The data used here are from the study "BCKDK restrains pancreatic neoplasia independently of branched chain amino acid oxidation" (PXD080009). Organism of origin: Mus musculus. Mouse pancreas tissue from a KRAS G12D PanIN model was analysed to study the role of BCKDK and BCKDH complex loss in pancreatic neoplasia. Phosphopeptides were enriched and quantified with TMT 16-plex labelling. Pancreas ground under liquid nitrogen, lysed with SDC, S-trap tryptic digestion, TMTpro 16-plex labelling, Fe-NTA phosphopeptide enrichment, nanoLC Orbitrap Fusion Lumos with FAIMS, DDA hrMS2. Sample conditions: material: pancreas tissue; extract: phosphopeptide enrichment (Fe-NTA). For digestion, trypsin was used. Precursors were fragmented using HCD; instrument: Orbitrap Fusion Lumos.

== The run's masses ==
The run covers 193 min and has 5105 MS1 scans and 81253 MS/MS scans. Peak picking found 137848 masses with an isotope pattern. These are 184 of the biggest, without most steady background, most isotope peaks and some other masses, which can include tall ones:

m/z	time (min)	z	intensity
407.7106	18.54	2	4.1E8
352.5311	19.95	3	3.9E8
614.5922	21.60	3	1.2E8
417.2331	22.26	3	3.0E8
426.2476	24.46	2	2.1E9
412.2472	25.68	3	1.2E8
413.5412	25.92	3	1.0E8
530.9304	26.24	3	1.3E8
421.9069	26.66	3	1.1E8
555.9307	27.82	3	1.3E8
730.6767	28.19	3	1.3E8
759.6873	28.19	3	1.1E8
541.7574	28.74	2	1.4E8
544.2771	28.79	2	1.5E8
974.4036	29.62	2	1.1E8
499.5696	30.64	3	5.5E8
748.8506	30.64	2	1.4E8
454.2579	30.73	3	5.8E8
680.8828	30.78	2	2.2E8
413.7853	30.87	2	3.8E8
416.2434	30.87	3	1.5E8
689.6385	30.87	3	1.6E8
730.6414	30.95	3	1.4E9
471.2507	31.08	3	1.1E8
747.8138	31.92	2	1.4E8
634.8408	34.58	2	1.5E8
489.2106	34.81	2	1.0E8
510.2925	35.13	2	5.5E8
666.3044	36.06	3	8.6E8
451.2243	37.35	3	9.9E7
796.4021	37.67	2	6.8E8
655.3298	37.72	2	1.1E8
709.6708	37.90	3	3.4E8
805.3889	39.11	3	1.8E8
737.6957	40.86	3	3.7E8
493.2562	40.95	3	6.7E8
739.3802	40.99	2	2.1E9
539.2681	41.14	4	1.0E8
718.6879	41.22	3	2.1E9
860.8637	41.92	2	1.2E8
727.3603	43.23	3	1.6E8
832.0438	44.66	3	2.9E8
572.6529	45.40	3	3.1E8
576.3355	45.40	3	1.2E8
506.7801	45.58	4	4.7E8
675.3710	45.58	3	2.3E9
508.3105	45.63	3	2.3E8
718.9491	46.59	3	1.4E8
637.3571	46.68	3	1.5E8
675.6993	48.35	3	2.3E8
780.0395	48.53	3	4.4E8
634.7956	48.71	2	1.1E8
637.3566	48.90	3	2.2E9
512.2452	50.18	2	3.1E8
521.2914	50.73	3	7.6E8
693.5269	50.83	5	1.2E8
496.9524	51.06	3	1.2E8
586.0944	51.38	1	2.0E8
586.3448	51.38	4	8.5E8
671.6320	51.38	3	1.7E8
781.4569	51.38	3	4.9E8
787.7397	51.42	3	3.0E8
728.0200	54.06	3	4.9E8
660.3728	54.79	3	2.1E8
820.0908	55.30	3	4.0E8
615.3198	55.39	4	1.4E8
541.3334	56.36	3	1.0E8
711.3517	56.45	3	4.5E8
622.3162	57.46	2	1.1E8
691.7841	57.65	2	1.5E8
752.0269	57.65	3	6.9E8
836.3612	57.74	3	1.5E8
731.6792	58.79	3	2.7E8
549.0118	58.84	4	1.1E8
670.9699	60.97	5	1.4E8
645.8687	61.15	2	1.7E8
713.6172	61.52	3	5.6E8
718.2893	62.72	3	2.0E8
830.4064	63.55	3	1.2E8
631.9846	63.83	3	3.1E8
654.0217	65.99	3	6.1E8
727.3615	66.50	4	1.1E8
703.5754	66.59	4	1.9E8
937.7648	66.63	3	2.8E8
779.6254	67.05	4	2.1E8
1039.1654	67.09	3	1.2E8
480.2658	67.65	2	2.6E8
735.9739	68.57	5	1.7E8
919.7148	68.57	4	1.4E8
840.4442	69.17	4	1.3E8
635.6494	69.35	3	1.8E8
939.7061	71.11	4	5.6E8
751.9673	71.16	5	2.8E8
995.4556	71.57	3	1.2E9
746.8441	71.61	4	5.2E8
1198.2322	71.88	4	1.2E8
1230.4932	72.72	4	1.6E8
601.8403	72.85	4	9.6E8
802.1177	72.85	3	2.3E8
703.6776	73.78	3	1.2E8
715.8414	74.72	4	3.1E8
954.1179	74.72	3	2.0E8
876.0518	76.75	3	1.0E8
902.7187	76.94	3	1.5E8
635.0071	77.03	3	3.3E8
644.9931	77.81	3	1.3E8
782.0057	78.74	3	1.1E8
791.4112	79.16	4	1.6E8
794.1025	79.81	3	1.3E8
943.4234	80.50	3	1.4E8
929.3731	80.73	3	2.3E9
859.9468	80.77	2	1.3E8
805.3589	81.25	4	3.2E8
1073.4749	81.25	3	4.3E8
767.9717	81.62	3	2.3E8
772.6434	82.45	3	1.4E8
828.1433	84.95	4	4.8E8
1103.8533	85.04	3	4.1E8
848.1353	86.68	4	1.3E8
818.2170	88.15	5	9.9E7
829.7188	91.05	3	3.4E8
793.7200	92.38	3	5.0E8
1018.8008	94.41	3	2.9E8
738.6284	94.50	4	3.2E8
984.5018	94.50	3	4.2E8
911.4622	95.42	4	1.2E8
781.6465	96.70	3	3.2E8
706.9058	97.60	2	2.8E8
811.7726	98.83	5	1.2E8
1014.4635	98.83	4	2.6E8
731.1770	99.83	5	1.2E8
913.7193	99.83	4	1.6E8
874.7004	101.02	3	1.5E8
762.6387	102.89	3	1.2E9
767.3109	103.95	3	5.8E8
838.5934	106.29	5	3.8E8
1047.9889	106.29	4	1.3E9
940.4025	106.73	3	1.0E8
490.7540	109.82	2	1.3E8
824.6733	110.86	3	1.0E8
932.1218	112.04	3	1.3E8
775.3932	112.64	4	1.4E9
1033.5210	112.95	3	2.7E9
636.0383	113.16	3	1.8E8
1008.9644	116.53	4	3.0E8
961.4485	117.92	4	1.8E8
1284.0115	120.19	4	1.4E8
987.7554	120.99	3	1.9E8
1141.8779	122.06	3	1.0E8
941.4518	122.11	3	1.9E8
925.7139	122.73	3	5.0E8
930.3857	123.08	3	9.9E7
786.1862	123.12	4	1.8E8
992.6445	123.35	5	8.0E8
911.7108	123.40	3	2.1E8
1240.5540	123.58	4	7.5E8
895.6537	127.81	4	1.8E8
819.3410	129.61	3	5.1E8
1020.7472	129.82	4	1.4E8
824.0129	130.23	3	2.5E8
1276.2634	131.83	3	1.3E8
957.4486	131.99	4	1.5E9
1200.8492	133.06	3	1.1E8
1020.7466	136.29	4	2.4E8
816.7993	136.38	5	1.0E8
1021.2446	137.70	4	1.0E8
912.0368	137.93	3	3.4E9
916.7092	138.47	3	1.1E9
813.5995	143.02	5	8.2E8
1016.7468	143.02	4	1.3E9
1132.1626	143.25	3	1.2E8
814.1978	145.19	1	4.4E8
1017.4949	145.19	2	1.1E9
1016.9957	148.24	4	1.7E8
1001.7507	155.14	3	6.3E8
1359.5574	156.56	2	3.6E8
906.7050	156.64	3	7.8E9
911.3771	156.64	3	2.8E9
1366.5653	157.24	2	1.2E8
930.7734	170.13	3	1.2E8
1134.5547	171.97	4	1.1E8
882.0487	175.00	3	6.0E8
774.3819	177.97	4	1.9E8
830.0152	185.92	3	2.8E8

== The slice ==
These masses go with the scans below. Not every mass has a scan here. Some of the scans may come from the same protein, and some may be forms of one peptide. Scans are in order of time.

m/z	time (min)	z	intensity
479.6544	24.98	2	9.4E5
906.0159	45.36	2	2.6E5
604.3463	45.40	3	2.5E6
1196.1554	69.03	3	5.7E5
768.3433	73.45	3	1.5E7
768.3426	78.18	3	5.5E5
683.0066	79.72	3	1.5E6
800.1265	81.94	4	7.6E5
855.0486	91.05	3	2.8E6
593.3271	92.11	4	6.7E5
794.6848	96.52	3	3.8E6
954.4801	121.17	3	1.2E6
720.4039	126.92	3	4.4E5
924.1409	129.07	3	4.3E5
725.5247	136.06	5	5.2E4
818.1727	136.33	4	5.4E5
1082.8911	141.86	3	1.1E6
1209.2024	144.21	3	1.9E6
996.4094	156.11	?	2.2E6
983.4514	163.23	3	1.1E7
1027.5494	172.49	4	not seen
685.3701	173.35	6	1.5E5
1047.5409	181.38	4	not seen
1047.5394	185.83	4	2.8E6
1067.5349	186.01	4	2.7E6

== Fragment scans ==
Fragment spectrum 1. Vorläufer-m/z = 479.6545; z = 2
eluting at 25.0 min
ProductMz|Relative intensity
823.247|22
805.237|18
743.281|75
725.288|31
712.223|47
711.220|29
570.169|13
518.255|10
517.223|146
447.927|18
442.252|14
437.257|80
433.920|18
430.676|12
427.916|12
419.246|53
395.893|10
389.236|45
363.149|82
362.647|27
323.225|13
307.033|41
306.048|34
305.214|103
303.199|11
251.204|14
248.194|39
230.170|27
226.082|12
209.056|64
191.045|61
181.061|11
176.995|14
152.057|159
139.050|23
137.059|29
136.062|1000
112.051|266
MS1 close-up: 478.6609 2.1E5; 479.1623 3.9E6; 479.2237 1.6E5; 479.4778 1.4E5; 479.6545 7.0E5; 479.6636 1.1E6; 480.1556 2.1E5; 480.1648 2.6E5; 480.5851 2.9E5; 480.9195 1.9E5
Possible sequences: no confident match

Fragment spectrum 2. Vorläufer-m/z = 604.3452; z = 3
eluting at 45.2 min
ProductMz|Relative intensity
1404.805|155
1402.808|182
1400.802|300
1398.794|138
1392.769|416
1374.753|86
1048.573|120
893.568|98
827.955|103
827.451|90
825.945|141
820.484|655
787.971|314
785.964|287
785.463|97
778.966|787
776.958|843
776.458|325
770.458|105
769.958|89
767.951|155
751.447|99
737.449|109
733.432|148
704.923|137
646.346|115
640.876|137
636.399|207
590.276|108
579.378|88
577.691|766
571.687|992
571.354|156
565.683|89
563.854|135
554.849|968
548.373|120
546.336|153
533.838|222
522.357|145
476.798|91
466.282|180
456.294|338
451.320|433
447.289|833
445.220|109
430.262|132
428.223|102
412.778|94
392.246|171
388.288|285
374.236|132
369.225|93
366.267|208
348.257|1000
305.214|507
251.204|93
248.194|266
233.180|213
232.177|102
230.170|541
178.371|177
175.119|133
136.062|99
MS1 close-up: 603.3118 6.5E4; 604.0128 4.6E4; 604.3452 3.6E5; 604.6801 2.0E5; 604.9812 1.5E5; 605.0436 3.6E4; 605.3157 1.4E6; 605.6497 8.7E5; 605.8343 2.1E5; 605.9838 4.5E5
Possible sequences:
- (+304.21)-SK(+304.21)S(+79.97)PSGQK(+304.21) (confidence 0.99)
What each peak is: [(571.687, "precursor-H3PO4 3+"), (447.289, "b3-H3PO4 2+"), (820.484, "y5"), (305.214, "whole tag"), (451.320, "y1"), (636.399, "y3"), (392.246, "b1"), (893.568, "b3-H3PO4"), (412.778, "b2 2+"), (579.378, "y2")]

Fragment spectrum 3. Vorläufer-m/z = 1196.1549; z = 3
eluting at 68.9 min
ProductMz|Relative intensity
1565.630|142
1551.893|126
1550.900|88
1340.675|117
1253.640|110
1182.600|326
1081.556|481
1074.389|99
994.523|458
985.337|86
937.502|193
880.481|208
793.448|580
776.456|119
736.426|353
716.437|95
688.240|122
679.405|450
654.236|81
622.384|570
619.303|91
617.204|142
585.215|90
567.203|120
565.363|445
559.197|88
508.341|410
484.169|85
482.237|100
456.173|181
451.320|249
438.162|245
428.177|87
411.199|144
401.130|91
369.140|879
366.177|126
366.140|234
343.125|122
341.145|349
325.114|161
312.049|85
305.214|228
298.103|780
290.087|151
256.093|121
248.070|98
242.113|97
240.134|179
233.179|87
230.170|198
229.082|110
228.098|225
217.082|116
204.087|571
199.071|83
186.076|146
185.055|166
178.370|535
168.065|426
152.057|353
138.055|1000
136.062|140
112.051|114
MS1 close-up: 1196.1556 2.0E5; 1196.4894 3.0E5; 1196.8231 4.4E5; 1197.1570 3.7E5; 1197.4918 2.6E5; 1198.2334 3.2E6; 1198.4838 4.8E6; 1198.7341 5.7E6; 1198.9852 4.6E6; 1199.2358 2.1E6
Possible sequences:
- (+42.01)-ADS(+79.97)ASESDTDAAGGGPAAMQSSC(+57.02)SATSGGSGGGGGGK(+304.21) (confidence 0.75)
- (+42.01)-ADSAS(+79.97)ESDTDAAGGGPAAMQSSC(+57.02)SATSGGSGGGGGGK(+304.21) (confidence 0.10)
- (+42.01)-ADSASES(+79.97)DTDAAGGGPAAMQSSC(+57.02)SATSGGSGGGGGGK(+304.21) (confidence 0.05)
- (+42.01)-ADSASESDT(+79.97)DAAGGGPAAMQSSC(+57.02)SATSGGSGGGGGGK(+304.21) (confidence 0.05)
These differ only in where the modification sits.
What each peak is (first sequence): [(369.140, "b4-H3PO4"), (298.103, "b3-H3PO4"), (793.448, "y7"), (622.384, "y4"), (1081.556, "y11"), (994.523, "y10"), (679.405, "y5"), (565.363, "y3"), (508.341, "y2"), (736.426, "y6"), (1182.600, "y12"), (451.320, "y1"), (305.214, "whole tag"), (880.481, "y8"), (937.502, "y9"), (456.173, "b5-H3PO4"), (240.134, "PAA internal"), (1340.675, "y14"), (217.082, "SE internal"), (229.082, "b2"), (1253.640, "y13"), (1074.389, "b11-H3PO4"), (248.070, "SC(+57.02) internal"), (585.215, "b6-H3PO4"), (199.071, "SE-H2O internal")]

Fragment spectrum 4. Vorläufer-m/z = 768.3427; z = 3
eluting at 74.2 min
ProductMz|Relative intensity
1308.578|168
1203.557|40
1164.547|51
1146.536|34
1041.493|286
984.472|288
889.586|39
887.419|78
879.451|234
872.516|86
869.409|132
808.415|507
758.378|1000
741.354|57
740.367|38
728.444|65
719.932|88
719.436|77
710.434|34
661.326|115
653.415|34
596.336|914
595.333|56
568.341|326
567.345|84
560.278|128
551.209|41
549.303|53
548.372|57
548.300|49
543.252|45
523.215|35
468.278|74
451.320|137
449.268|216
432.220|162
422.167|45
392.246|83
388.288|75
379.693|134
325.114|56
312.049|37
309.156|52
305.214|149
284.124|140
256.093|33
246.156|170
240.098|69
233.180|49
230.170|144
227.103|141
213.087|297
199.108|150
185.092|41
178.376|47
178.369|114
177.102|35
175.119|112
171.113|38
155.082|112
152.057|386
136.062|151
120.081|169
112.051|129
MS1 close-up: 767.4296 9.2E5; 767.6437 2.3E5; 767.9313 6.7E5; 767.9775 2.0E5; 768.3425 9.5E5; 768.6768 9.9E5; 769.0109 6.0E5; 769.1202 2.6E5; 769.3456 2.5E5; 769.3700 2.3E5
Possible sequences:
- (+304.21)-SGFPDASS(+79.97)EGPEPTQGEAR (confidence 0.50)
- (+304.21)-SGFPDAS(+79.97)SEGPEPTQGEAR (confidence 0.45)
These differ only in where the modification sits.
What each peak is (first sequence): [(758.378, "y7"), (596.336, "b3"), (808.415, "b5"), (568.341, "a3"), (213.087, "PD internal"), (984.472, "y9"), (1041.493, "y10"), (879.451, "b6"), (449.268, "b2"), (246.156, "y2"), (120.081, "immonium F"), (432.220, "y4"), (199.108, "PT internal"), (305.214, "whole tag"), (227.103, "PE internal"), (284.124, "PDA internal"), (379.693, "y7 2+"), (869.409, "y8-H2O"), (560.278, "y5"), (661.326, "y6"), (175.119, "y1"), (155.082, "GP internal"), (392.246, "b1"), (887.419, "y8"), (741.354, "y7-NH3"), (1164.547, "b9-H3PO4"), (543.252, "y5-NH3"), (185.092, "PD-CO internal"), (171.113, "PT-CO internal"), (740.367, "y7-H2O")]

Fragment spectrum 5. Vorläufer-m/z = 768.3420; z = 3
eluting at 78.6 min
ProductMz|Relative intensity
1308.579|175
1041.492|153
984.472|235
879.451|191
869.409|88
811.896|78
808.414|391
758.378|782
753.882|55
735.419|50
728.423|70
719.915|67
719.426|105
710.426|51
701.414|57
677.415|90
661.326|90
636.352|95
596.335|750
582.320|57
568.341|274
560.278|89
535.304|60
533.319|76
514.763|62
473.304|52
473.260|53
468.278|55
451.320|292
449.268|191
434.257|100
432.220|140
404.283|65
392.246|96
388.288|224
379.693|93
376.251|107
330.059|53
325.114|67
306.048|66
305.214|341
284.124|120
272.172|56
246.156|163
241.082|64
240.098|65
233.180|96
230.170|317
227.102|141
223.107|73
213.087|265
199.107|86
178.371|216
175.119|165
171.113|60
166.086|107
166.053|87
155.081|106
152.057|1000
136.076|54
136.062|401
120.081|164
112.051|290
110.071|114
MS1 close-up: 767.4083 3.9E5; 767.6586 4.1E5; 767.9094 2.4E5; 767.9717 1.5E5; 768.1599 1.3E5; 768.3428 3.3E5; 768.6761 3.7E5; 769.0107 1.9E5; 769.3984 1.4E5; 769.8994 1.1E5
Possible sequences:
- (+304.21)-SGFPDAS(+79.97)SEGPEPTQGEAR (confidence 0.50)
- (+304.21)-SGFPDASS(+79.97)EGPEPTQGEAR (confidence 0.45)
These differ only in where the modification sits.
What each peak is (first sequence): [(758.378, "y7"), (596.335, "b3"), (808.414, "b5"), (305.214, "whole tag"), (568.341, "a3"), (984.472, "y9"), (449.268, "b2"), (879.451, "b6"), (175.119, "y1"), (120.081, "immonium F"), (246.156, "y2"), (1041.492, "y10"), (432.220, "y4"), (284.124, "PDA internal"), (392.246, "b1"), (379.693, "y7 2+"), (661.326, "y6"), (560.278, "y5"), (869.409, "y8-H2O")]

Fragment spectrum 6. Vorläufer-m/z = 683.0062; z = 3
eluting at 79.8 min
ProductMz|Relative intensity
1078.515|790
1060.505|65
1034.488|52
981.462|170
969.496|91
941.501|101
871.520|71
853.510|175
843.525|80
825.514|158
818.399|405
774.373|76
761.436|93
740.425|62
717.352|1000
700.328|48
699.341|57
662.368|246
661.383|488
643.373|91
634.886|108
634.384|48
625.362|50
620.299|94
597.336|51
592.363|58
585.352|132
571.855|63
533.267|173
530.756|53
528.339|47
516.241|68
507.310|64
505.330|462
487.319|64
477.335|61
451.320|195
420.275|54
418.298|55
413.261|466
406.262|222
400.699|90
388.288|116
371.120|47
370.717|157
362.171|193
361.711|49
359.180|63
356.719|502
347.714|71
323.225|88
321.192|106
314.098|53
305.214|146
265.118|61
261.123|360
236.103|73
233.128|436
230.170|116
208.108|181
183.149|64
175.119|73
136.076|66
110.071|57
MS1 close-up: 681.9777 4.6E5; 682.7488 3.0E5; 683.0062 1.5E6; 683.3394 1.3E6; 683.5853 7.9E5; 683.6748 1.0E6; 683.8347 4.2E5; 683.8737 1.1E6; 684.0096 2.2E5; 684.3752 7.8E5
Possible sequences:
- (+304.21)-TVSS(+79.97)PIPYTPSPSSSR (confidence 0.98)
What each peak is: [(717.352, "y7"), (1078.515, "y10"), (661.383, "b4-H3PO4"), (505.330, "b2"), (233.128, "PY-CO internal"), (818.399, "y8"), (261.123, "PY internal"), (406.262, "b1"), (362.171, "PYT internal"), (533.267, "y5"), (981.462, "y9"), (305.214, "whole tag"), (941.501, "a6"), (620.299, "y6"), (969.496, "b6"), (400.699, "y8-H2O 2+"), (175.119, "y1"), (871.520, "b6-H3PO4"), (516.241, "y5-NH3"), (136.076, "immonium Y"), (1060.505, "y10-H2O"), (487.319, "b2-H2O"), (359.180, "y7 2+"), (477.335, "a2"), (265.118, "YT internal"), (592.363, "b3"), (699.341, "y7-H2O"), (530.756, "y10-H2O 2+"), (700.328, "y7-NH3")]

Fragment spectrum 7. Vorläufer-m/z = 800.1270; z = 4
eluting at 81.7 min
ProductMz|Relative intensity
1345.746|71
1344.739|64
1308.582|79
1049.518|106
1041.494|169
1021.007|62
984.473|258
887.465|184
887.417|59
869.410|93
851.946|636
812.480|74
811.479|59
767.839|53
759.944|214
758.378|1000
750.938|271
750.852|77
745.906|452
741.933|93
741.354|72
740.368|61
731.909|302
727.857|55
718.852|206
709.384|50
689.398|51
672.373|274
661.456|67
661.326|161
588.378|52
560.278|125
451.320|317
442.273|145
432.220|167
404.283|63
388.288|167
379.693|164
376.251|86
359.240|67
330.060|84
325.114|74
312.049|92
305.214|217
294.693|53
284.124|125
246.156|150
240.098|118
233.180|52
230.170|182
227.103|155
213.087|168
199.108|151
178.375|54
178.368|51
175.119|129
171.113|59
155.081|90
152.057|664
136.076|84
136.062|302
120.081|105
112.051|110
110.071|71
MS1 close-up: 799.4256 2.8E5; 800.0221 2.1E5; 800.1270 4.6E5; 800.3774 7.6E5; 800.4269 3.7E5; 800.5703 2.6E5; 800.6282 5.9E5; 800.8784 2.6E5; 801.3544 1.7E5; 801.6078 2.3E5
Possible sequences:
- (+304.21)-HIVERPYSGFPDASS(+79.97)EGPEPTQGEAR (confidence 0.55)
- (+304.21)-HIVERPYSGFPDAS(+79.97)SEGPEPTQGEAR (confidence 0.40)
These differ only in where the modification sits.
What each peak is (first sequence): [(758.378, "y7"), (851.946, "b12 2+"), (745.906, "b10 2+"), (672.373, "b9 2+"), (984.473, "y9"), (305.214, "whole tag"), (887.465, "b13 2+"), (1041.494, "y10"), (213.087, "PD internal"), (432.220, "y4"), (379.693, "y7 2+"), (661.326, "y6"), (227.103, "PE internal"), (199.108, "PT internal"), (246.156, "y2"), (442.273, "b1"), (175.119, "y1"), (560.278, "y5"), (284.124, "PDA internal"), (120.081, "immonium F"), (869.410, "y8-H2O"), (155.081, "GP internal"), (136.076, "immonium Y"), (741.354, "y7-NH3"), (110.071, "immonium H"), (740.368, "y7-H2O"), (171.113, "PT-CO internal"), (887.417, "y8")]

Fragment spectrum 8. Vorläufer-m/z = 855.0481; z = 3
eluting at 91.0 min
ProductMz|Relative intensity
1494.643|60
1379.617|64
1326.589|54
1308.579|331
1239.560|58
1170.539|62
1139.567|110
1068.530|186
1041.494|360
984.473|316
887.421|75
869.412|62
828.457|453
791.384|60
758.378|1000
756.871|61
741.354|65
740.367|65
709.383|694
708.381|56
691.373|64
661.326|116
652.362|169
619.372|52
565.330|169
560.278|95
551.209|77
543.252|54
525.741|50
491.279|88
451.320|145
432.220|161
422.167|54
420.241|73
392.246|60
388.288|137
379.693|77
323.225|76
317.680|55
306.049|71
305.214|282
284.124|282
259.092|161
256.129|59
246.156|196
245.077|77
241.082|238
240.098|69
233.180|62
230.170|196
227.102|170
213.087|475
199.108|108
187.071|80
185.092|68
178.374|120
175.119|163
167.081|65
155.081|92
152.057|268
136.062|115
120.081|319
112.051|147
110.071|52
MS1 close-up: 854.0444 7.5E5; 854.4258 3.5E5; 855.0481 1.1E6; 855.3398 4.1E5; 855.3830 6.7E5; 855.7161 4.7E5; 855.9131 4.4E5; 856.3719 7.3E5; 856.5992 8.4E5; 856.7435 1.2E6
Possible sequences:
- (+304.21)-PYSGFPDASS(+79.97)EGPEPTQGEAR (confidence 0.70)
- (+304.21)-PYSGFPDAS(+79.97)SEGPEPTQGEAR (confidence 0.30)
These differ only in where the modification sits.
What each peak is (first sequence): [(758.378, "y7"), (709.383, "b4"), (213.087, "PD internal"), (1041.494, "y10"), (120.081, "immonium F"), (984.473, "y9"), (284.124, "PDA internal"), (305.214, "whole tag"), (246.156, "y2"), (1068.530, "b7"), (227.102, "PE internal"), (565.330, "b2"), (652.362, "b3"), (175.119, "y1"), (432.220, "y4"), (661.326, "y6"), (1139.567, "b8"), (199.108, "PT internal"), (560.278, "y5"), (155.081, "GP internal"), (187.071, "DA internal"), (379.693, "y7 2+"), (887.421, "y8"), (185.092, "PD-CO internal"), (741.354, "y7-NH3"), (740.367, "y7-H2O"), (691.373, "b4-H2O"), (1170.539, "y11"), (869.412, "y8-H2O"), (1239.560, "y12-H3PO4"), (1326.589, "y13-H3PO4"), (543.252, "y5-NH3")]

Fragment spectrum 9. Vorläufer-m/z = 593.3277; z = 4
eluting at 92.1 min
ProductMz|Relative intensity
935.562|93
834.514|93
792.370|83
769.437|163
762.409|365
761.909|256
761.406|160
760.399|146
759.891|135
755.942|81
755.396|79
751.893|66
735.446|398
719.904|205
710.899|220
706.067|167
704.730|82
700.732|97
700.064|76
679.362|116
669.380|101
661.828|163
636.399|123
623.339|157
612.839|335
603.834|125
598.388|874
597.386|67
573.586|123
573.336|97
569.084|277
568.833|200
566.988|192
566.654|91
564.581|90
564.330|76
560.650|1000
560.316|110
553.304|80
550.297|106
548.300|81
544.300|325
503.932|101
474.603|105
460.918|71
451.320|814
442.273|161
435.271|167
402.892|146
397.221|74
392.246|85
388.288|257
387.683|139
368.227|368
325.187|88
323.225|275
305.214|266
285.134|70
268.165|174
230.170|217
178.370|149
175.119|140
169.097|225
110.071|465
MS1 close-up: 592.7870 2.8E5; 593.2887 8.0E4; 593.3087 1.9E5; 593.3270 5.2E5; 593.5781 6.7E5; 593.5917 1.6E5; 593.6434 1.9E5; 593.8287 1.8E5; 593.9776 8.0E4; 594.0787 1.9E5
Possible sequences:
- (+304.21)-SS(+79.97)SEDK(+304.21)ITVHFK(+304.21) (confidence 0.60)
- (+304.21)-SSS(+79.97)EDK(+304.21)ITVHFK(+304.21) (confidence 0.35)
These differ only in where the modification sits.
What each peak is (first sequence): [(598.388, "y2"), (451.320, "y1"), (110.071, "immonium H"), (735.446, "y3"), (368.227, "y3 2+"), (612.839, "b6-H3PO4 2+"), (569.084, "precursor-H3PO4 4+ isotope"), (305.214, "whole tag"), (719.904, "b8-H3PO4 2+"), (568.833, "precursor-H3PO4 4+"), (661.828, "b6 2+"), (769.437, "b9-H3PO4 2+"), (760.399, "b8-H2O 2+ isotope"), (759.891, "b8-H2O 2+"), (669.380, "b7-H3PO4 2+"), (935.562, "y5"), (834.514, "y4"), (392.246, "b1"), (792.370, "b5-H3PO4"), (548.300, "b3-H3PO4")]

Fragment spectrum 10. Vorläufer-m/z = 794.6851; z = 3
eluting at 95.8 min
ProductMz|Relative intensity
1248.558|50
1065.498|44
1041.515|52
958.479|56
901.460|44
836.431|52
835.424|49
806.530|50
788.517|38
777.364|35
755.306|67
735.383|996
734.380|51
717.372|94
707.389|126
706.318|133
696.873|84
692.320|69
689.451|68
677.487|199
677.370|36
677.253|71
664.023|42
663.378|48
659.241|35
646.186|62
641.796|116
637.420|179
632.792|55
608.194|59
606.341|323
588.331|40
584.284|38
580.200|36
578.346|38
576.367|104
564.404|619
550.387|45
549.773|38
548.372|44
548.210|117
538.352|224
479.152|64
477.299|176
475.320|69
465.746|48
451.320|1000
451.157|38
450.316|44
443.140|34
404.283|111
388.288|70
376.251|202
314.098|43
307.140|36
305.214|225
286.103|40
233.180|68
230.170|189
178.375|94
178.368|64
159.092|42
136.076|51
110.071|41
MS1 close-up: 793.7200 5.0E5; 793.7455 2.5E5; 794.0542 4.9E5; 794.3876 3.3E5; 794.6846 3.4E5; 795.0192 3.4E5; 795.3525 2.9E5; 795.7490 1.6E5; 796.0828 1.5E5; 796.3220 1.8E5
Possible sequences:
- (+304.21)-ATEEPS(+79.97)GT(+79.97)GS(+79.97)DELIK(+304.21) (confidence 0.95)
What each peak is: [(451.320, "y1"), (735.383, "b4"), (564.404, "y2"), (606.341, "b3"), (305.214, "whole tag"), (376.251, "b1"), (677.487, "y3"), (477.299, "b2"), (707.389, "a4"), (717.372, "b4-H2O"), (958.479, "b7-H3PO4"), (806.530, "y4"), (901.460, "b6-H3PO4"), (588.331, "b3-H2O"), (578.346, "a3"), (788.517, "y4-H2O")]

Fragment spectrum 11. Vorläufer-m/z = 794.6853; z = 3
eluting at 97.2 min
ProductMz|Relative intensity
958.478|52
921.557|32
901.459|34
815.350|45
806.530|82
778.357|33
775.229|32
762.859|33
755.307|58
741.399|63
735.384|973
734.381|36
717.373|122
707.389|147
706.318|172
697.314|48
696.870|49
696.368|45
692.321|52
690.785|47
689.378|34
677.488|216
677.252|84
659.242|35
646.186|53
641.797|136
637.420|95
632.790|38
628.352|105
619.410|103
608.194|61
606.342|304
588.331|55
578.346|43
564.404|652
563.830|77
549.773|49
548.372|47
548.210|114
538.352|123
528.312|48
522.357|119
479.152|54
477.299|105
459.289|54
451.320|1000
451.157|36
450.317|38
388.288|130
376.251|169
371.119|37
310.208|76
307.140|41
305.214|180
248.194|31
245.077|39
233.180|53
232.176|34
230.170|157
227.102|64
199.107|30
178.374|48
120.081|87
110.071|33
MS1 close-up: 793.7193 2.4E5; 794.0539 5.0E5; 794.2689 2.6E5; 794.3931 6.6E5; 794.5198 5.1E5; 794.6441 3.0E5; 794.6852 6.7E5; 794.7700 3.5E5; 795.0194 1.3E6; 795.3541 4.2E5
Same precursor as scan 10. Shared peaks include that scan's b1, b2, b3, b4, y1, y2, y3 and y4.
Possible sequences:
- (+304.21)-ATEEPS(+79.97)GT(+79.97)GS(+79.97)DELIK(+304.21) (confidence 0.95)
What each peak is: [(451.320, "y1"), (735.384, "b4"), (564.404, "y2"), (606.342, "b3"), (677.488, "y3"), (305.214, "whole tag"), (376.251, "b1"), (707.389, "a4"), (717.373, "b4-H2O"), (477.299, "b2"), (806.530, "y4"), (227.102, "EP internal"), (588.331, "b3-H2O"), (459.289, "b2-H2O"), (958.478, "b7-H3PO4"), (578.346, "a3"), (245.077, "DE internal"), (901.459, "b6-H3PO4"), (921.557, "y5"), (199.107, "EP-CO internal")]

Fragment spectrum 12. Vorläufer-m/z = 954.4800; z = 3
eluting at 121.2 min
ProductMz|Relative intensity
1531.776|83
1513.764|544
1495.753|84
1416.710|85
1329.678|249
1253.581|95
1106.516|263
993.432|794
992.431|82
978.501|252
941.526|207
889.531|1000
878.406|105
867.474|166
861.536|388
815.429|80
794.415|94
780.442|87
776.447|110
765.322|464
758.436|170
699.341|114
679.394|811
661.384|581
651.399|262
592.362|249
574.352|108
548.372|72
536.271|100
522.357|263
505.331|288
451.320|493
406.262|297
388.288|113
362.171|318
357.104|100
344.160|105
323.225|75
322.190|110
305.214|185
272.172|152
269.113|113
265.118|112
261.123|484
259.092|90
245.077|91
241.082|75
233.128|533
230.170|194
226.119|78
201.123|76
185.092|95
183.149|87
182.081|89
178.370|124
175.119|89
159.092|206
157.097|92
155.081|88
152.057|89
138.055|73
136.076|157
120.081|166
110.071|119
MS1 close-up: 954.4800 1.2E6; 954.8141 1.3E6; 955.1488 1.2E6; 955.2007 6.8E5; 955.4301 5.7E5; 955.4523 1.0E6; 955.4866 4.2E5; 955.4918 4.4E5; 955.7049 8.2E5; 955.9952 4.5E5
Relative to scan 6, the neutral mass is about 814.42 Da heavier. The peaks in common include scan 6's b1, b2 and b3.
Possible sequences:
- (+304.21)-TVSSPIPYTPSPSSSRPIS(+79.97)PGLSY (confidence 0.65)
- (+304.21)-TVSSPIPYTPSPSSS(+79.97)RPISPGLSY (confidence 0.10)
- (+304.21)-TVSSPIPYTPSPSS(+79.97)SRPISPGLSY (confidence 0.05)
- (+304.21)-TVSSPIPYTPS(+79.97)PSSSRPISPGLSY (confidence 0.05)
These differ only in where the modification sits.
What each peak is (first sequence): [(889.531, "b6"), (679.394, "b4"), (661.384, "b4-H2O"), (1513.764, "y15-H3PO4"), (861.536, "a6"), (362.171, "PYT internal"), (406.262, "b1"), (505.331, "b2"), (651.399, "a4"), (1329.678, "y13-H3PO4"), (592.362, "b3"), (305.214, "whole tag"), (758.436, "b5-H2O"), (136.076, "immonium Y"), (269.113, "y2"), (776.447, "b5"), (574.352, "b3-H2O"), (344.160, "PYT-H2O internal"), (536.271, "y5"), (182.081, "y1"), (1416.710, "y14-H3PO4"), (815.429, "y8-H3PO4")]

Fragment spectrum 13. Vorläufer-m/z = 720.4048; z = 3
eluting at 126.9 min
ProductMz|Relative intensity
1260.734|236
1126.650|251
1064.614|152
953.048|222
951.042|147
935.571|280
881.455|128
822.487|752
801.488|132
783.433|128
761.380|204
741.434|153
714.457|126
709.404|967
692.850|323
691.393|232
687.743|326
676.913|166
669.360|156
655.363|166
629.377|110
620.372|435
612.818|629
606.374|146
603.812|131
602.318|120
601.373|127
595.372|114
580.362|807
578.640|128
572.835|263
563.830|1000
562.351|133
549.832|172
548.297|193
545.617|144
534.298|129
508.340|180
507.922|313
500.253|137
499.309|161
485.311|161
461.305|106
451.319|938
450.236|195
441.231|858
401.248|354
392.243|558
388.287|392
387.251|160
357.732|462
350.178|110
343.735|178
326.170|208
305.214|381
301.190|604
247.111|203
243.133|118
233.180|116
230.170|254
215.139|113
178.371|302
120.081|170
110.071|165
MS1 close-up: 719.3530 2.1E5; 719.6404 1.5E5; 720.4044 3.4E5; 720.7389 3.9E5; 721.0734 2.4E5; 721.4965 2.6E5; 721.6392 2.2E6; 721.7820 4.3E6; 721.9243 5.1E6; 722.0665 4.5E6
Possible sequences:
- (+304.21)-RAS(+79.97)LSPVEILEEK(+304.21) (confidence 0.99)
What each peak is: [(563.830, "b8-H3PO4 2+"), (709.404, "y3"), (451.319, "y1"), (441.231, "b5-H2O 2+"), (580.362, "y2"), (822.487, "y4"), (612.818, "b8 2+"), (301.190, "b3-H3PO4 2+"), (357.732, "b4-H3PO4 2+"), (620.372, "b9-H3PO4 2+"), (305.214, "whole tag"), (401.248, "b5-H3PO4 2+"), (687.743, "precursor-H3PO4 3+"), (935.571, "y5"), (1126.650, "b8-H3PO4"), (1260.734, "y8"), (691.393, "y3-H2O"), (326.170, "PVE internal"), (450.236, "b5 2+"), (548.297, "b7 2+"), (676.913, "b10-H3PO4 2+"), (499.309, "b7-H3PO4 2+"), (669.360, "b9 2+"), (741.434, "b11-H3PO4 2+"), (1064.614, "y6"), (562.351, "y2-H2O"), (801.488, "b5-H3PO4"), (603.812, "b8-H2O 2+"), (881.455, "b5-H2O"), (601.373, "b3-H3PO4"), (714.457, "b4-H3PO4"), (243.133, "EI internal"), (215.139, "EI-CO internal"), (350.178, "b3 2+")]

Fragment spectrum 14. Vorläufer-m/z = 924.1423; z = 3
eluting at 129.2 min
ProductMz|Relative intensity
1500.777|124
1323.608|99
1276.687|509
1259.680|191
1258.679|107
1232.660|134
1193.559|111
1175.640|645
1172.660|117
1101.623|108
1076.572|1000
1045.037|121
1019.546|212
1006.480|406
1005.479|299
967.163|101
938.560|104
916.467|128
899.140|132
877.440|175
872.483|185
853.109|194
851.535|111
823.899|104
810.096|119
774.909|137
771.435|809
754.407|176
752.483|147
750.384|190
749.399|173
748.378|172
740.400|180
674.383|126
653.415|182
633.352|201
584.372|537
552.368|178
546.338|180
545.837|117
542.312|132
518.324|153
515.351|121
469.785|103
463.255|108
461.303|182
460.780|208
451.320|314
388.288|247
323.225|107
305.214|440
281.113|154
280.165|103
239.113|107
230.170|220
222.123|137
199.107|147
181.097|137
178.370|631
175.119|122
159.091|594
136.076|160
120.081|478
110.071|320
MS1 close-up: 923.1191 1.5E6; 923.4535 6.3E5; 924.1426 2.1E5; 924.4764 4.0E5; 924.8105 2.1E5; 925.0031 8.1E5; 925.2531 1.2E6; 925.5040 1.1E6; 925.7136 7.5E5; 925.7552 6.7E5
Possible sequences:
- (+304.21)-PIS(+79.97)PGLSYASHTVGFTPPTSLTR (confidence 0.99)
What each peak is: [(1076.572, "y10"), (771.435, "y7"), (1175.640, "y11"), (584.372, "b3-H3PO4"), (1276.687, "y12"), (120.081, "immonium F"), (305.214, "whole tag"), (110.071, "immonium H"), (1019.546, "y9"), (872.483, "y8"), (754.407, "y7-NH3"), (749.399, "b12-H3PO4 2+"), (136.076, "immonium Y"), (199.107, "TP internal"), (181.097, "TP-H2O internal"), (674.383, "y6"), (1500.777, "y14"), (175.119, "y1"), (1045.037, "y20 2+"), (515.351, "b2"), (1172.660, "b9-H3PO4"), (851.535, "b6-H3PO4"), (1101.623, "b8-H3PO4"), (239.113, "HT internal"), (1258.679, "y12-H2O"), (938.560, "b7-H3PO4"), (280.165, "y5-H2O 2+")]

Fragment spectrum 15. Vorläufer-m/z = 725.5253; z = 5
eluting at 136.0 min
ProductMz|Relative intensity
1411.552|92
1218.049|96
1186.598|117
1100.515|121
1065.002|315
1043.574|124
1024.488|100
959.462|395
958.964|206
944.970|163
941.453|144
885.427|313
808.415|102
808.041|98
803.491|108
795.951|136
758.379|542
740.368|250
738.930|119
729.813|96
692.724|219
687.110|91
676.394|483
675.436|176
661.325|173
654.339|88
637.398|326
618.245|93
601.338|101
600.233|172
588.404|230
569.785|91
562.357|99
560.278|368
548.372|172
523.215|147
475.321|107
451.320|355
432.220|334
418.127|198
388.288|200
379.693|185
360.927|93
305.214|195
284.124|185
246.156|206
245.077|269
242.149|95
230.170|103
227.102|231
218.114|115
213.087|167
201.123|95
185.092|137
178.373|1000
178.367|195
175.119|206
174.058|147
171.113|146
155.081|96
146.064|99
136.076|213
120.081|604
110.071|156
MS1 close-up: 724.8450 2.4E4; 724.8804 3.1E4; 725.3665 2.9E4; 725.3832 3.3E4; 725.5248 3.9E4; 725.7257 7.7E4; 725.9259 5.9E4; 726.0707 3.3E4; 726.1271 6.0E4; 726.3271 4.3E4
Possible sequences:
- (+42.01)-MEDVTLHIVERPYSGFPDASS(+79.97)EGPEPTQGEAR (confidence 0.60)
- (+42.01)-MEDVTLHIVERPYSGFPDAS(+79.97)SEGPEPTQGEAR (confidence 0.25)
These differ only in where the modification sits.
What each peak is (first sequence): [(120.081, "immonium F"), (758.379, "y7"), (959.462, "b16 2+ isotope"), (560.278, "y5"), (432.220, "y4"), (1065.002, "b18 2+"), (885.427, "b15 2+"), (740.368, "y7-H2O"), (136.076, "immonium Y"), (958.964, "b16 2+"), (246.156, "y2"), (175.119, "y1"), (418.127, "b3"), (284.124, "PDA internal"), (379.693, "y7 2+"), (661.325, "y6"), (600.233, "b5-H2O"), (110.071, "immonium H"), (174.058, "b1"), (1100.515, "b19 2+"), (146.064, "a1"), (618.245, "b5")]

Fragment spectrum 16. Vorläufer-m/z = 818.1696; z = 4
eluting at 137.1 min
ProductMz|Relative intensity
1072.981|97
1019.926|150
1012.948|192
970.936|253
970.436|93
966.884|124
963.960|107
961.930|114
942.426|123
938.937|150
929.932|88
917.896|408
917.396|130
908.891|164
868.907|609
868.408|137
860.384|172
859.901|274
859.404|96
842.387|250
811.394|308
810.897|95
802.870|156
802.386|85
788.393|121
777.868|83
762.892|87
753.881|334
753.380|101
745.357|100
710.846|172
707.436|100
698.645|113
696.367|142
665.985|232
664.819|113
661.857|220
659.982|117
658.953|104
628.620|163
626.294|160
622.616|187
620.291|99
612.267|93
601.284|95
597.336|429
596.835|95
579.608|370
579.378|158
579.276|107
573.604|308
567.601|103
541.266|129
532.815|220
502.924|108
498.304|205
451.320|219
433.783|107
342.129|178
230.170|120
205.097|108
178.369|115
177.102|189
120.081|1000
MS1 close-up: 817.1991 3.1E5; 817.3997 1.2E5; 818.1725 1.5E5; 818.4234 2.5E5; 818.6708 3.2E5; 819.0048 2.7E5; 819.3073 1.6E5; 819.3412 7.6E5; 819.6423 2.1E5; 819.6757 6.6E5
Possible sequences:
- (+304.21)-RDS(+79.97)FLGGGPGPEEPEDLALQLQQK(+304.21) (confidence 0.90)
What each peak is: [(120.081, "immonium F"), (842.387, "b13 2+"), (451.320, "y1"), (1012.948, "b16 2+"), (342.129, "PED internal"), (579.378, "y2"), (664.819, "b10 2+"), (963.960, "b16-H3PO4 2+"), (707.436, "y3"), (777.868, "b12 2+")]

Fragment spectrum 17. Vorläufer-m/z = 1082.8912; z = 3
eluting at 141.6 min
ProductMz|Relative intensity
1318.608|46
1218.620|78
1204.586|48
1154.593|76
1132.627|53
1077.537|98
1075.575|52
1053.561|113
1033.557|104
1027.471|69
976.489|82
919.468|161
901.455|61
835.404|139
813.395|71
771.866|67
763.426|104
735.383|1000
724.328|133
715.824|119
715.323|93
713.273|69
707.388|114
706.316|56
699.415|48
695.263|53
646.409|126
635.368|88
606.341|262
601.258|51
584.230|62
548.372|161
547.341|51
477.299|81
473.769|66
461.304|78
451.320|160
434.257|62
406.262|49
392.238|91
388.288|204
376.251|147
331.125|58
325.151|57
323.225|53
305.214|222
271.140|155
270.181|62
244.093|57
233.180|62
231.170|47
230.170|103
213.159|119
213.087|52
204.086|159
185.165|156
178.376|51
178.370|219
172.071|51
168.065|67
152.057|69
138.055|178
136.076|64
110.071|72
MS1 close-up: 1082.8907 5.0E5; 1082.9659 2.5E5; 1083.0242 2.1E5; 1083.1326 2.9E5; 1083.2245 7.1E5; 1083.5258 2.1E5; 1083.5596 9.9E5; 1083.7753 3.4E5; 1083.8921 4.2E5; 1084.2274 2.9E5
Against scan 11, this peptide measures about 864.62 Da heavier. The peaks in common include scan 11's b1, b2, b3 and b4.
Possible sequences:
- (+304.21)-ATEEPSGTGS(+79.97)DELIK(+304.21)SDQVNGVLVL (confidence 0.95)
What each peak is: [(735.383, "b4"), (606.341, "b3"), (305.214, "whole tag"), (919.468, "b6"), (271.140, "VNG internal"), (376.251, "b1"), (213.159, "y2-H2O"), (707.388, "a4"), (1053.561, "b15-H3PO4 2+"), (763.426, "K(+304.21)SDQ internal"), (1077.537, "b8"), (635.368, "K(+304.21)SD internal"), (976.489, "b7"), (477.299, "b2"), (1218.620, "b18-H3PO4 2+"), (1154.593, "b17-H3PO4 2+"), (270.181, "GVL internal"), (901.455, "b6-H2O"), (331.125, "SDQ internal"), (231.170, "y2"), (1318.608, "b11-H3PO4")]

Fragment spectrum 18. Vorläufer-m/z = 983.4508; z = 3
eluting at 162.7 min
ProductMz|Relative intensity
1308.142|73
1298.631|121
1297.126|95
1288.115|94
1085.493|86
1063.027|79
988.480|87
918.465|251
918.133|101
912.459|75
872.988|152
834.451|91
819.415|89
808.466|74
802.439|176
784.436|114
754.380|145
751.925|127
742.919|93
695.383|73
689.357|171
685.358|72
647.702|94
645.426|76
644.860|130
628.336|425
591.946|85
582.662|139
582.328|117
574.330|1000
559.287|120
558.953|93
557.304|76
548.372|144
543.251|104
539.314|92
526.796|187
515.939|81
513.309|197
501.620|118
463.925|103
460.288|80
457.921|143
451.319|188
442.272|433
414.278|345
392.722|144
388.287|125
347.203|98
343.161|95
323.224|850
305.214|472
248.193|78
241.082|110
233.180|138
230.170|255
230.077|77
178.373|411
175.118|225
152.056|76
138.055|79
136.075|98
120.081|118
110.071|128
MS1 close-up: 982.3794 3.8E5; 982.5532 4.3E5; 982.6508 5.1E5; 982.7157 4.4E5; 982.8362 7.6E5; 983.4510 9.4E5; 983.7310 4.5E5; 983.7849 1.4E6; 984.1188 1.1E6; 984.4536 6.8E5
Possible sequences: no peptide assigned

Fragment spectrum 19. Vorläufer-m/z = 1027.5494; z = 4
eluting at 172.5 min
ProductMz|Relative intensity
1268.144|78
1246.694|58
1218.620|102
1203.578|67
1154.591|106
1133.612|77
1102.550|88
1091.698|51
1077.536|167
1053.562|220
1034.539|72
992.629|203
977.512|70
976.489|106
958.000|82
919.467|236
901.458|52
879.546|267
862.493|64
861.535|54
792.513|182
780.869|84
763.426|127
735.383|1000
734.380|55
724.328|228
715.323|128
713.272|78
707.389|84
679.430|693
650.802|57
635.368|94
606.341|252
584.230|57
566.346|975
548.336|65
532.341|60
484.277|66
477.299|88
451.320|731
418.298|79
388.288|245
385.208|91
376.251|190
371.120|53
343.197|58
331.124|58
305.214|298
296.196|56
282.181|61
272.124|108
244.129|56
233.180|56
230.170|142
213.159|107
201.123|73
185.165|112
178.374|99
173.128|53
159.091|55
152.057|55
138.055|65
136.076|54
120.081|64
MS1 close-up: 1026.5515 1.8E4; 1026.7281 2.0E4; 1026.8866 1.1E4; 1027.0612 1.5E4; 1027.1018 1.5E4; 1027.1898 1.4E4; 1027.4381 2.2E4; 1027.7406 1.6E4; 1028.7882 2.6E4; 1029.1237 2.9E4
Relative to scan 17, the neutral mass is about 860.52 Da heavier. Shared peaks include that scan's b1, b2, b3, b4, b6, b7 and b8. Moved by the same mass: scan 17's y2 to 1091.698 (y7 here).
Possible sequences:
- (+304.21)-ATEEPSGTGS(+79.97)DELIK(+304.21)SDQVNGVLVLSLLDK(+304.21) (confidence 0.95)
What each peak is: [(735.383, "b4"), (566.346, "y2"), (451.320, "y1"), (679.430, "y3"), (305.214, "whole tag"), (879.546, "y5"), (606.341, "b3"), (919.467, "b6"), (1053.562, "b15-H3PO4 2+"), (992.629, "y6"), (376.251, "b1"), (792.513, "y4"), (1077.536, "b8"), (763.426, "K(+304.21)SDQ internal"), (185.165, "VL-CO internal"), (213.159, "VL internal"), (1154.591, "b17-H3PO4 2+"), (976.489, "b7"), (1218.620, "b18-H3PO4 2+"), (635.368, "K(+304.21)SD internal"), (477.299, "b2"), (1102.550, "b15 2+"), (707.389, "a4"), (1268.144, "b19-H3PO4 2+"), (201.123, "LS internal"), (1203.578, "b17 2+"), (548.336, "y2-H2O"), (331.124, "SDQ internal"), (861.535, "y5-H2O"), (173.128, "LS-CO internal"), (901.458, "b6-H2O"), (1091.698, "y7")]

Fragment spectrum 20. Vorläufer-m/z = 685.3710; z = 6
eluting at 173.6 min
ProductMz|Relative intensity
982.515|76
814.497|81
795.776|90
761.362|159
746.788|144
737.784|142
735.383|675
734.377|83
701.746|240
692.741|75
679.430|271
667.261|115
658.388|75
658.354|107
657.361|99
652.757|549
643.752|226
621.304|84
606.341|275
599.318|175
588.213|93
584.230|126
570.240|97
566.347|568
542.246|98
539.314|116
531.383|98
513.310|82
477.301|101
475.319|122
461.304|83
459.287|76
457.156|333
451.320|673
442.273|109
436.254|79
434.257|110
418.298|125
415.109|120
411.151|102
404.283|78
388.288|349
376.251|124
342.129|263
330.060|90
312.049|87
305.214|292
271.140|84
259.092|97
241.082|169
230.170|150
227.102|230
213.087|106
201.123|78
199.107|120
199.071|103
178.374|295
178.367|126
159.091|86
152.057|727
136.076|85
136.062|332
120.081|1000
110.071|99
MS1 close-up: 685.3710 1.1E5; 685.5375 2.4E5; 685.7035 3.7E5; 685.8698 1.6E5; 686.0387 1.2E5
Possible sequences:
- (+304.21)-ATEEPS(+79.97)GTGSDELIK(+304.21)SDQVNGVLVLSLLDK(+304.21) (confidence 0.20)
- (+304.21)-ATEEPSGTGSDELIK(+304.21)SDQVNGVLVLS(+79.97)LLDK(+304.21) (confidence 0.15)
- (+304.21)-ATEEPSGTGS(+79.97)DELIK(+304.21)SDQVNGVLVLSLLDK(+304.21) (confidence 0.05)
- (+304.21)-ATEEPSGT(+79.97)GSDELIK(+304.21)SDQVNGVLVLSLLDK(+304.21) (confidence 0.05)
These differ only in where the modification sits.
What each peak is (first sequence): [(735.383, "b4"), (451.320, "y1"), (566.347, "y2"), (305.214, "whole tag"), (606.341, "b3"), (679.430, "y3"), (376.251, "b1"), (477.301, "b2"), (271.140, "VNG internal"), (459.287, "b2-H2O")]

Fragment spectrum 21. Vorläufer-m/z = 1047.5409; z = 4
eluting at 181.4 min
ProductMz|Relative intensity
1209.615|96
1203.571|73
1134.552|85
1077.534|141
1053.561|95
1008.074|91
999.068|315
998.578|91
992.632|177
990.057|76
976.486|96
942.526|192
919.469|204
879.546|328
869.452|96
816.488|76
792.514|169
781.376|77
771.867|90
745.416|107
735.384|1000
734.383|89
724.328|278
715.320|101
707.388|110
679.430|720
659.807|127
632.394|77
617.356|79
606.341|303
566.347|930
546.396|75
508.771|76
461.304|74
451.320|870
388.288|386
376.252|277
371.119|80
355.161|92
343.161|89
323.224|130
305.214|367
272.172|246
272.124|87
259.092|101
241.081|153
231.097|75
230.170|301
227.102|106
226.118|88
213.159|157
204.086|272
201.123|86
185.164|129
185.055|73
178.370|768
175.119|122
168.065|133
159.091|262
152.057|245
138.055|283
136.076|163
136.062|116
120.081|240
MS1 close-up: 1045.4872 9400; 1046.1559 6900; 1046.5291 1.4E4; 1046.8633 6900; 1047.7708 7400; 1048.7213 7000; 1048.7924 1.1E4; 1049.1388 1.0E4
Compared with scan 19, the neutral mass is about 79.97 Da heavier. The peaks in common include that scan's b7, b8, y1, y2, y3, y4, y5 and y6.
Possible sequences:
- (+304.21)-ATEEPSGTGS(+79.97)DELIK(+304.21)S(+79.97)DQVNGVLVLSLLDK(+304.21) (confidence 0.98)
What each peak is: [(735.384, "b4"), (566.347, "y2"), (451.320, "y1"), (679.430, "y3"), (305.214, "whole tag"), (879.546, "y5"), (606.341, "b3"), (376.252, "b1"), (919.469, "b6"), (992.632, "y6"), (792.514, "y4"), (213.159, "VL internal"), (241.081, "EE-H2O internal"), (1077.534, "b8"), (185.164, "VL-CO internal"), (707.388, "a4"), (227.102, "EP internal"), (259.092, "EE internal"), (976.486, "b7"), (1053.561, "b15-H3PO4 2+"), (343.161, "DQV internal"), (201.123, "LS internal"), (1134.552, "b9"), (546.396, "IK(+304.21) internal"), (231.097, "TE internal"), (1203.571, "b10-H3PO4")]

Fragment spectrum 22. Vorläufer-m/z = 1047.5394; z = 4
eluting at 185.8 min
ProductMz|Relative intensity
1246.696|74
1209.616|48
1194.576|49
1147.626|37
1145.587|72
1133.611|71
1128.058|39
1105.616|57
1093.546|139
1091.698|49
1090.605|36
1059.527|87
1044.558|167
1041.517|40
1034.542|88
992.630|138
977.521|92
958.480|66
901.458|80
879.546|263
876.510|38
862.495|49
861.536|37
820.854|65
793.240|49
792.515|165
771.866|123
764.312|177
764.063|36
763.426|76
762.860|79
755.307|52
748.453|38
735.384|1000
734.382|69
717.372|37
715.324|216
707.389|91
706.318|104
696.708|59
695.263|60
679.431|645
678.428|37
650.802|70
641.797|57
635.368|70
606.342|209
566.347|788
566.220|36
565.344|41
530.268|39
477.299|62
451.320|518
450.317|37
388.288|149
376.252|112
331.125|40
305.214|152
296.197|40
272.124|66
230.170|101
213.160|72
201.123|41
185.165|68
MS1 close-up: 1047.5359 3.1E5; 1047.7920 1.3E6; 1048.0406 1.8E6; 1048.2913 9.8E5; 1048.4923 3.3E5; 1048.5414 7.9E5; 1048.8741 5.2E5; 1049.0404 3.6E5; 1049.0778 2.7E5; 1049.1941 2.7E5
Same precursor as scan 21, but 4 min later. A modification may sit on another residue here, which would move the fragments between the two sites. Recurring here: scan 21's b3, b4, y1, y2, y3, y4, y5 and y6.
Possible sequences:
- (+304.21)-ATEEPS(+79.97)GTGS(+79.97)DELIK(+304.21)SDQVNGVLVLSLLDK(+304.21) (confidence 0.85)
- (+304.21)-ATEEPSGT(+79.97)GS(+79.97)DELIK(+304.21)SDQVNGVLVLSLLDK(+304.21) (confidence 0.05)
These differ only in where the modification sits.
What each peak is (first sequence): [(735.384, "b4"), (566.347, "y2"), (679.431, "y3"), (451.320, "y1"), (879.546, "y5"), (606.342, "b3"), (792.515, "y4"), (305.214, "whole tag"), (1093.546, "b15-H3PO4 2+"), (992.630, "y6"), (376.252, "b1"), (707.389, "a4"), (1059.527, "b8-H3PO4"), (901.458, "b6-H3PO4"), (763.426, "K(+304.21)SDQ internal"), (213.160, "VL internal"), (635.368, "K(+304.21)SD internal"), (185.165, "VL-CO internal"), (958.480, "b7-H3PO4"), (477.299, "b2"), (1091.698, "y7"), (1194.576, "b17-H3PO4 2+"), (201.123, "LS internal"), (331.125, "SDQ internal"), (748.453, "IK(+304.21)SD internal"), (717.372, "b4-H2O"), (861.536, "y5-H2O")]

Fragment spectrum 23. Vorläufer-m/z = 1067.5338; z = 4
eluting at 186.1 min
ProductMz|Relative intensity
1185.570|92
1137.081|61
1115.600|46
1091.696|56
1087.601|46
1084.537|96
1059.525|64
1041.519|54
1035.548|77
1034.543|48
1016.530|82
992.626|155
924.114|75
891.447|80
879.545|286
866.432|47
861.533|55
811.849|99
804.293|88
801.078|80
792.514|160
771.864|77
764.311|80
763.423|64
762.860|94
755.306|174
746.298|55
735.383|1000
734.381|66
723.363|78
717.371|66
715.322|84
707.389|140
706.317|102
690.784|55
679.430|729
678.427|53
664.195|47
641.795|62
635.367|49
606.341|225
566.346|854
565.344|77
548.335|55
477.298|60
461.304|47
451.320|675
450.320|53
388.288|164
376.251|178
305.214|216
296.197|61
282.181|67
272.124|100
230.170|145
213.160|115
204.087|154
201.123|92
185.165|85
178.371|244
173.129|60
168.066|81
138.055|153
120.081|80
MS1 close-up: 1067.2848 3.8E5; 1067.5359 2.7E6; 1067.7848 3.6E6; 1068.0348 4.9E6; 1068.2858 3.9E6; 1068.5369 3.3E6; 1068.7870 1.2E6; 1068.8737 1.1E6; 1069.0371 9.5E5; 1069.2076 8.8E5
Compared with scan 21, this peptide measures about 79.97 Da heavier. Recurring here: that scan's b3, b4, y1, y2, y3, y4, y5 and y6.
Possible sequences:
- (+304.21)-ATEEPS(+79.97)GTGS(+79.97)DELIK(+304.21)S(+79.97)DQVNGVLVLSLLDK(+304.21) (confidence 0.55)
- (+304.21)-ATEEPSGT(+79.97)GS(+79.97)DELIK(+304.21)S(+79.97)DQVNGVLVLSLLDK(+304.21) (confidence 0.20)
These differ only in where the modification sits.
What each peak is (first sequence): [(735.383, "b4"), (566.346, "y2"), (679.430, "y3"), (451.320, "y1"), (879.545, "y5"), (606.341, "b3"), (305.214, "whole tag"), (376.251, "b1"), (792.514, "y4"), (992.626, "y6"), (707.389, "a4"), (213.160, "VL internal"), (201.123, "LS internal"), (185.165, "VL-CO internal"), (717.371, "b4-H2O"), (1059.525, "b8-H3PO4"), (477.298, "b2"), (173.129, "LS-CO internal"), (1091.696, "y7"), (548.335, "y2-H2O"), (861.533, "y5-H2O")]

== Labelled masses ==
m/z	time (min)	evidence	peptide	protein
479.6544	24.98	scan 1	no label	-
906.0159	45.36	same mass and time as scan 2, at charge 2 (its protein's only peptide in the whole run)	(+304.21)-SK(+304.21)S(+79.97)PSGQK(+304.21)	Rbm12 (rests on one peptide)
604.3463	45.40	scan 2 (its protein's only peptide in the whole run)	(+304.21)-SK(+304.21)S(+79.97)PSGQK(+304.21)	Rbm12 (rests on one peptide)
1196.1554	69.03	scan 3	(+42.01)-ADS(+79.97)ASESDTDAAGGGPAAMQSSC(+57.02)SATSGGSGGGGGGK(+304.21) (site uncertain)	Ccdc6
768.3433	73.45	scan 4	(+304.21)-SGFPDASS(+79.97)EGPEPTQGEAR (site uncertain)	Cavin1
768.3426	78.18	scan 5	(+304.21)-SGFPDAS(+79.97)SEGPEPTQGEAR (site uncertain)	Cavin1
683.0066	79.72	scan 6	(+304.21)-TVSS(+79.97)PIPYTPSPSSSR	Ccdc6
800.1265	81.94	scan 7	(+304.21)-HIVERPYSGFPDASS(+79.97)EGPEPTQGEAR (site uncertain)	Cavin1
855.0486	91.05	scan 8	(+304.21)-PYSGFPDASS(+79.97)EGPEPTQGEAR (site uncertain)	Cavin1
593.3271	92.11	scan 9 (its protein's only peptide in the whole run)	(+304.21)-SS(+79.97)SEDK(+304.21)ITVHFK(+304.21) (site uncertain)	Fdx1 (rests on one peptide)
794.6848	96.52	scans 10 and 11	(+304.21)-ATEEPS(+79.97)GT(+79.97)GS(+79.97)DELIK(+304.21)	Cavin1
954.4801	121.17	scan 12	(+304.21)-TVSSPIPYTPSPSSSRPIS(+79.97)PGLSY (site uncertain)	Ccdc6
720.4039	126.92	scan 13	(+304.21)-RAS(+79.97)LSPVEILEEK(+304.21)	Bicdl2
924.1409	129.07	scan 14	(+304.21)-PIS(+79.97)PGLSYASHTVGFTPPTSLTR	Ccdc6
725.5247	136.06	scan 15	(+42.01)-MEDVTLHIVERPYSGFPDASS(+79.97)EGPEPTQGEAR (site uncertain)	Cavin1
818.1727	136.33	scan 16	(+304.21)-RDS(+79.97)FLGGGPGPEEPEDLALQLQQK(+304.21)	Bicdl2
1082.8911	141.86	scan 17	(+304.21)-ATEEPSGTGS(+79.97)DELIK(+304.21)SDQVNGVLVL	Cavin1
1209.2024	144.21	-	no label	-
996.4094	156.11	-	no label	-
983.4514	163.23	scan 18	no label	-
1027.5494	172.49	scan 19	(+304.21)-ATEEPSGTGS(+79.97)DELIK(+304.21)SDQVNGVLVLSLLDK(+304.21)	Cavin1
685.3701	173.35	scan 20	(+304.21)-ATEEPS(+79.97)GTGSDELIK(+304.21)SDQVNGVLVLSLLDK(+304.21) (only a guess)	Cavin1, if the peptide is right
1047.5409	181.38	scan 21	(+304.21)-ATEEPSGTGS(+79.97)DELIK(+304.21)S(+79.97)DQVNGVLVLSLLDK(+304.21)	Cavin1
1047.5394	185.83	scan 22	(+304.21)-ATEEPS(+79.97)GTGS(+79.97)DELIK(+304.21)SDQVNGVLVLSLLDK(+304.21) (site uncertain)	Cavin1
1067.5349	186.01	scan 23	(+304.21)-ATEEPS(+79.97)GTGS(+79.97)DELIK(+304.21)S(+79.97)DQVNGVLVLSLLDK(+304.21) (uncertain)	Cavin1, if the peptide is right

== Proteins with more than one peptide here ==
- Scans 3, 6, 12 and 14: 4 peptides of Coiled-coil domain-containing protein 6 (Ccdc6, D3YZP9). These scans cover residues 2-38 and 342-380 of its 469 residues.
- Scans 4, 5, 7, 8, 10, 11, 15, 17, 19, 21 and 22: 7 peptides of Caveolae-associated protein 1 (Cavin1, O54724). These scans cover residues 1-62 of its 392 residues. Scans 20 and 23 may belong here too.
- Scans 13 and 16: 2 peptides of BICD family-like cargo adapter 2 (Bicdl2, Q8CHW5). These scans cover residues 34-57 and 348-360 of its 507 residues.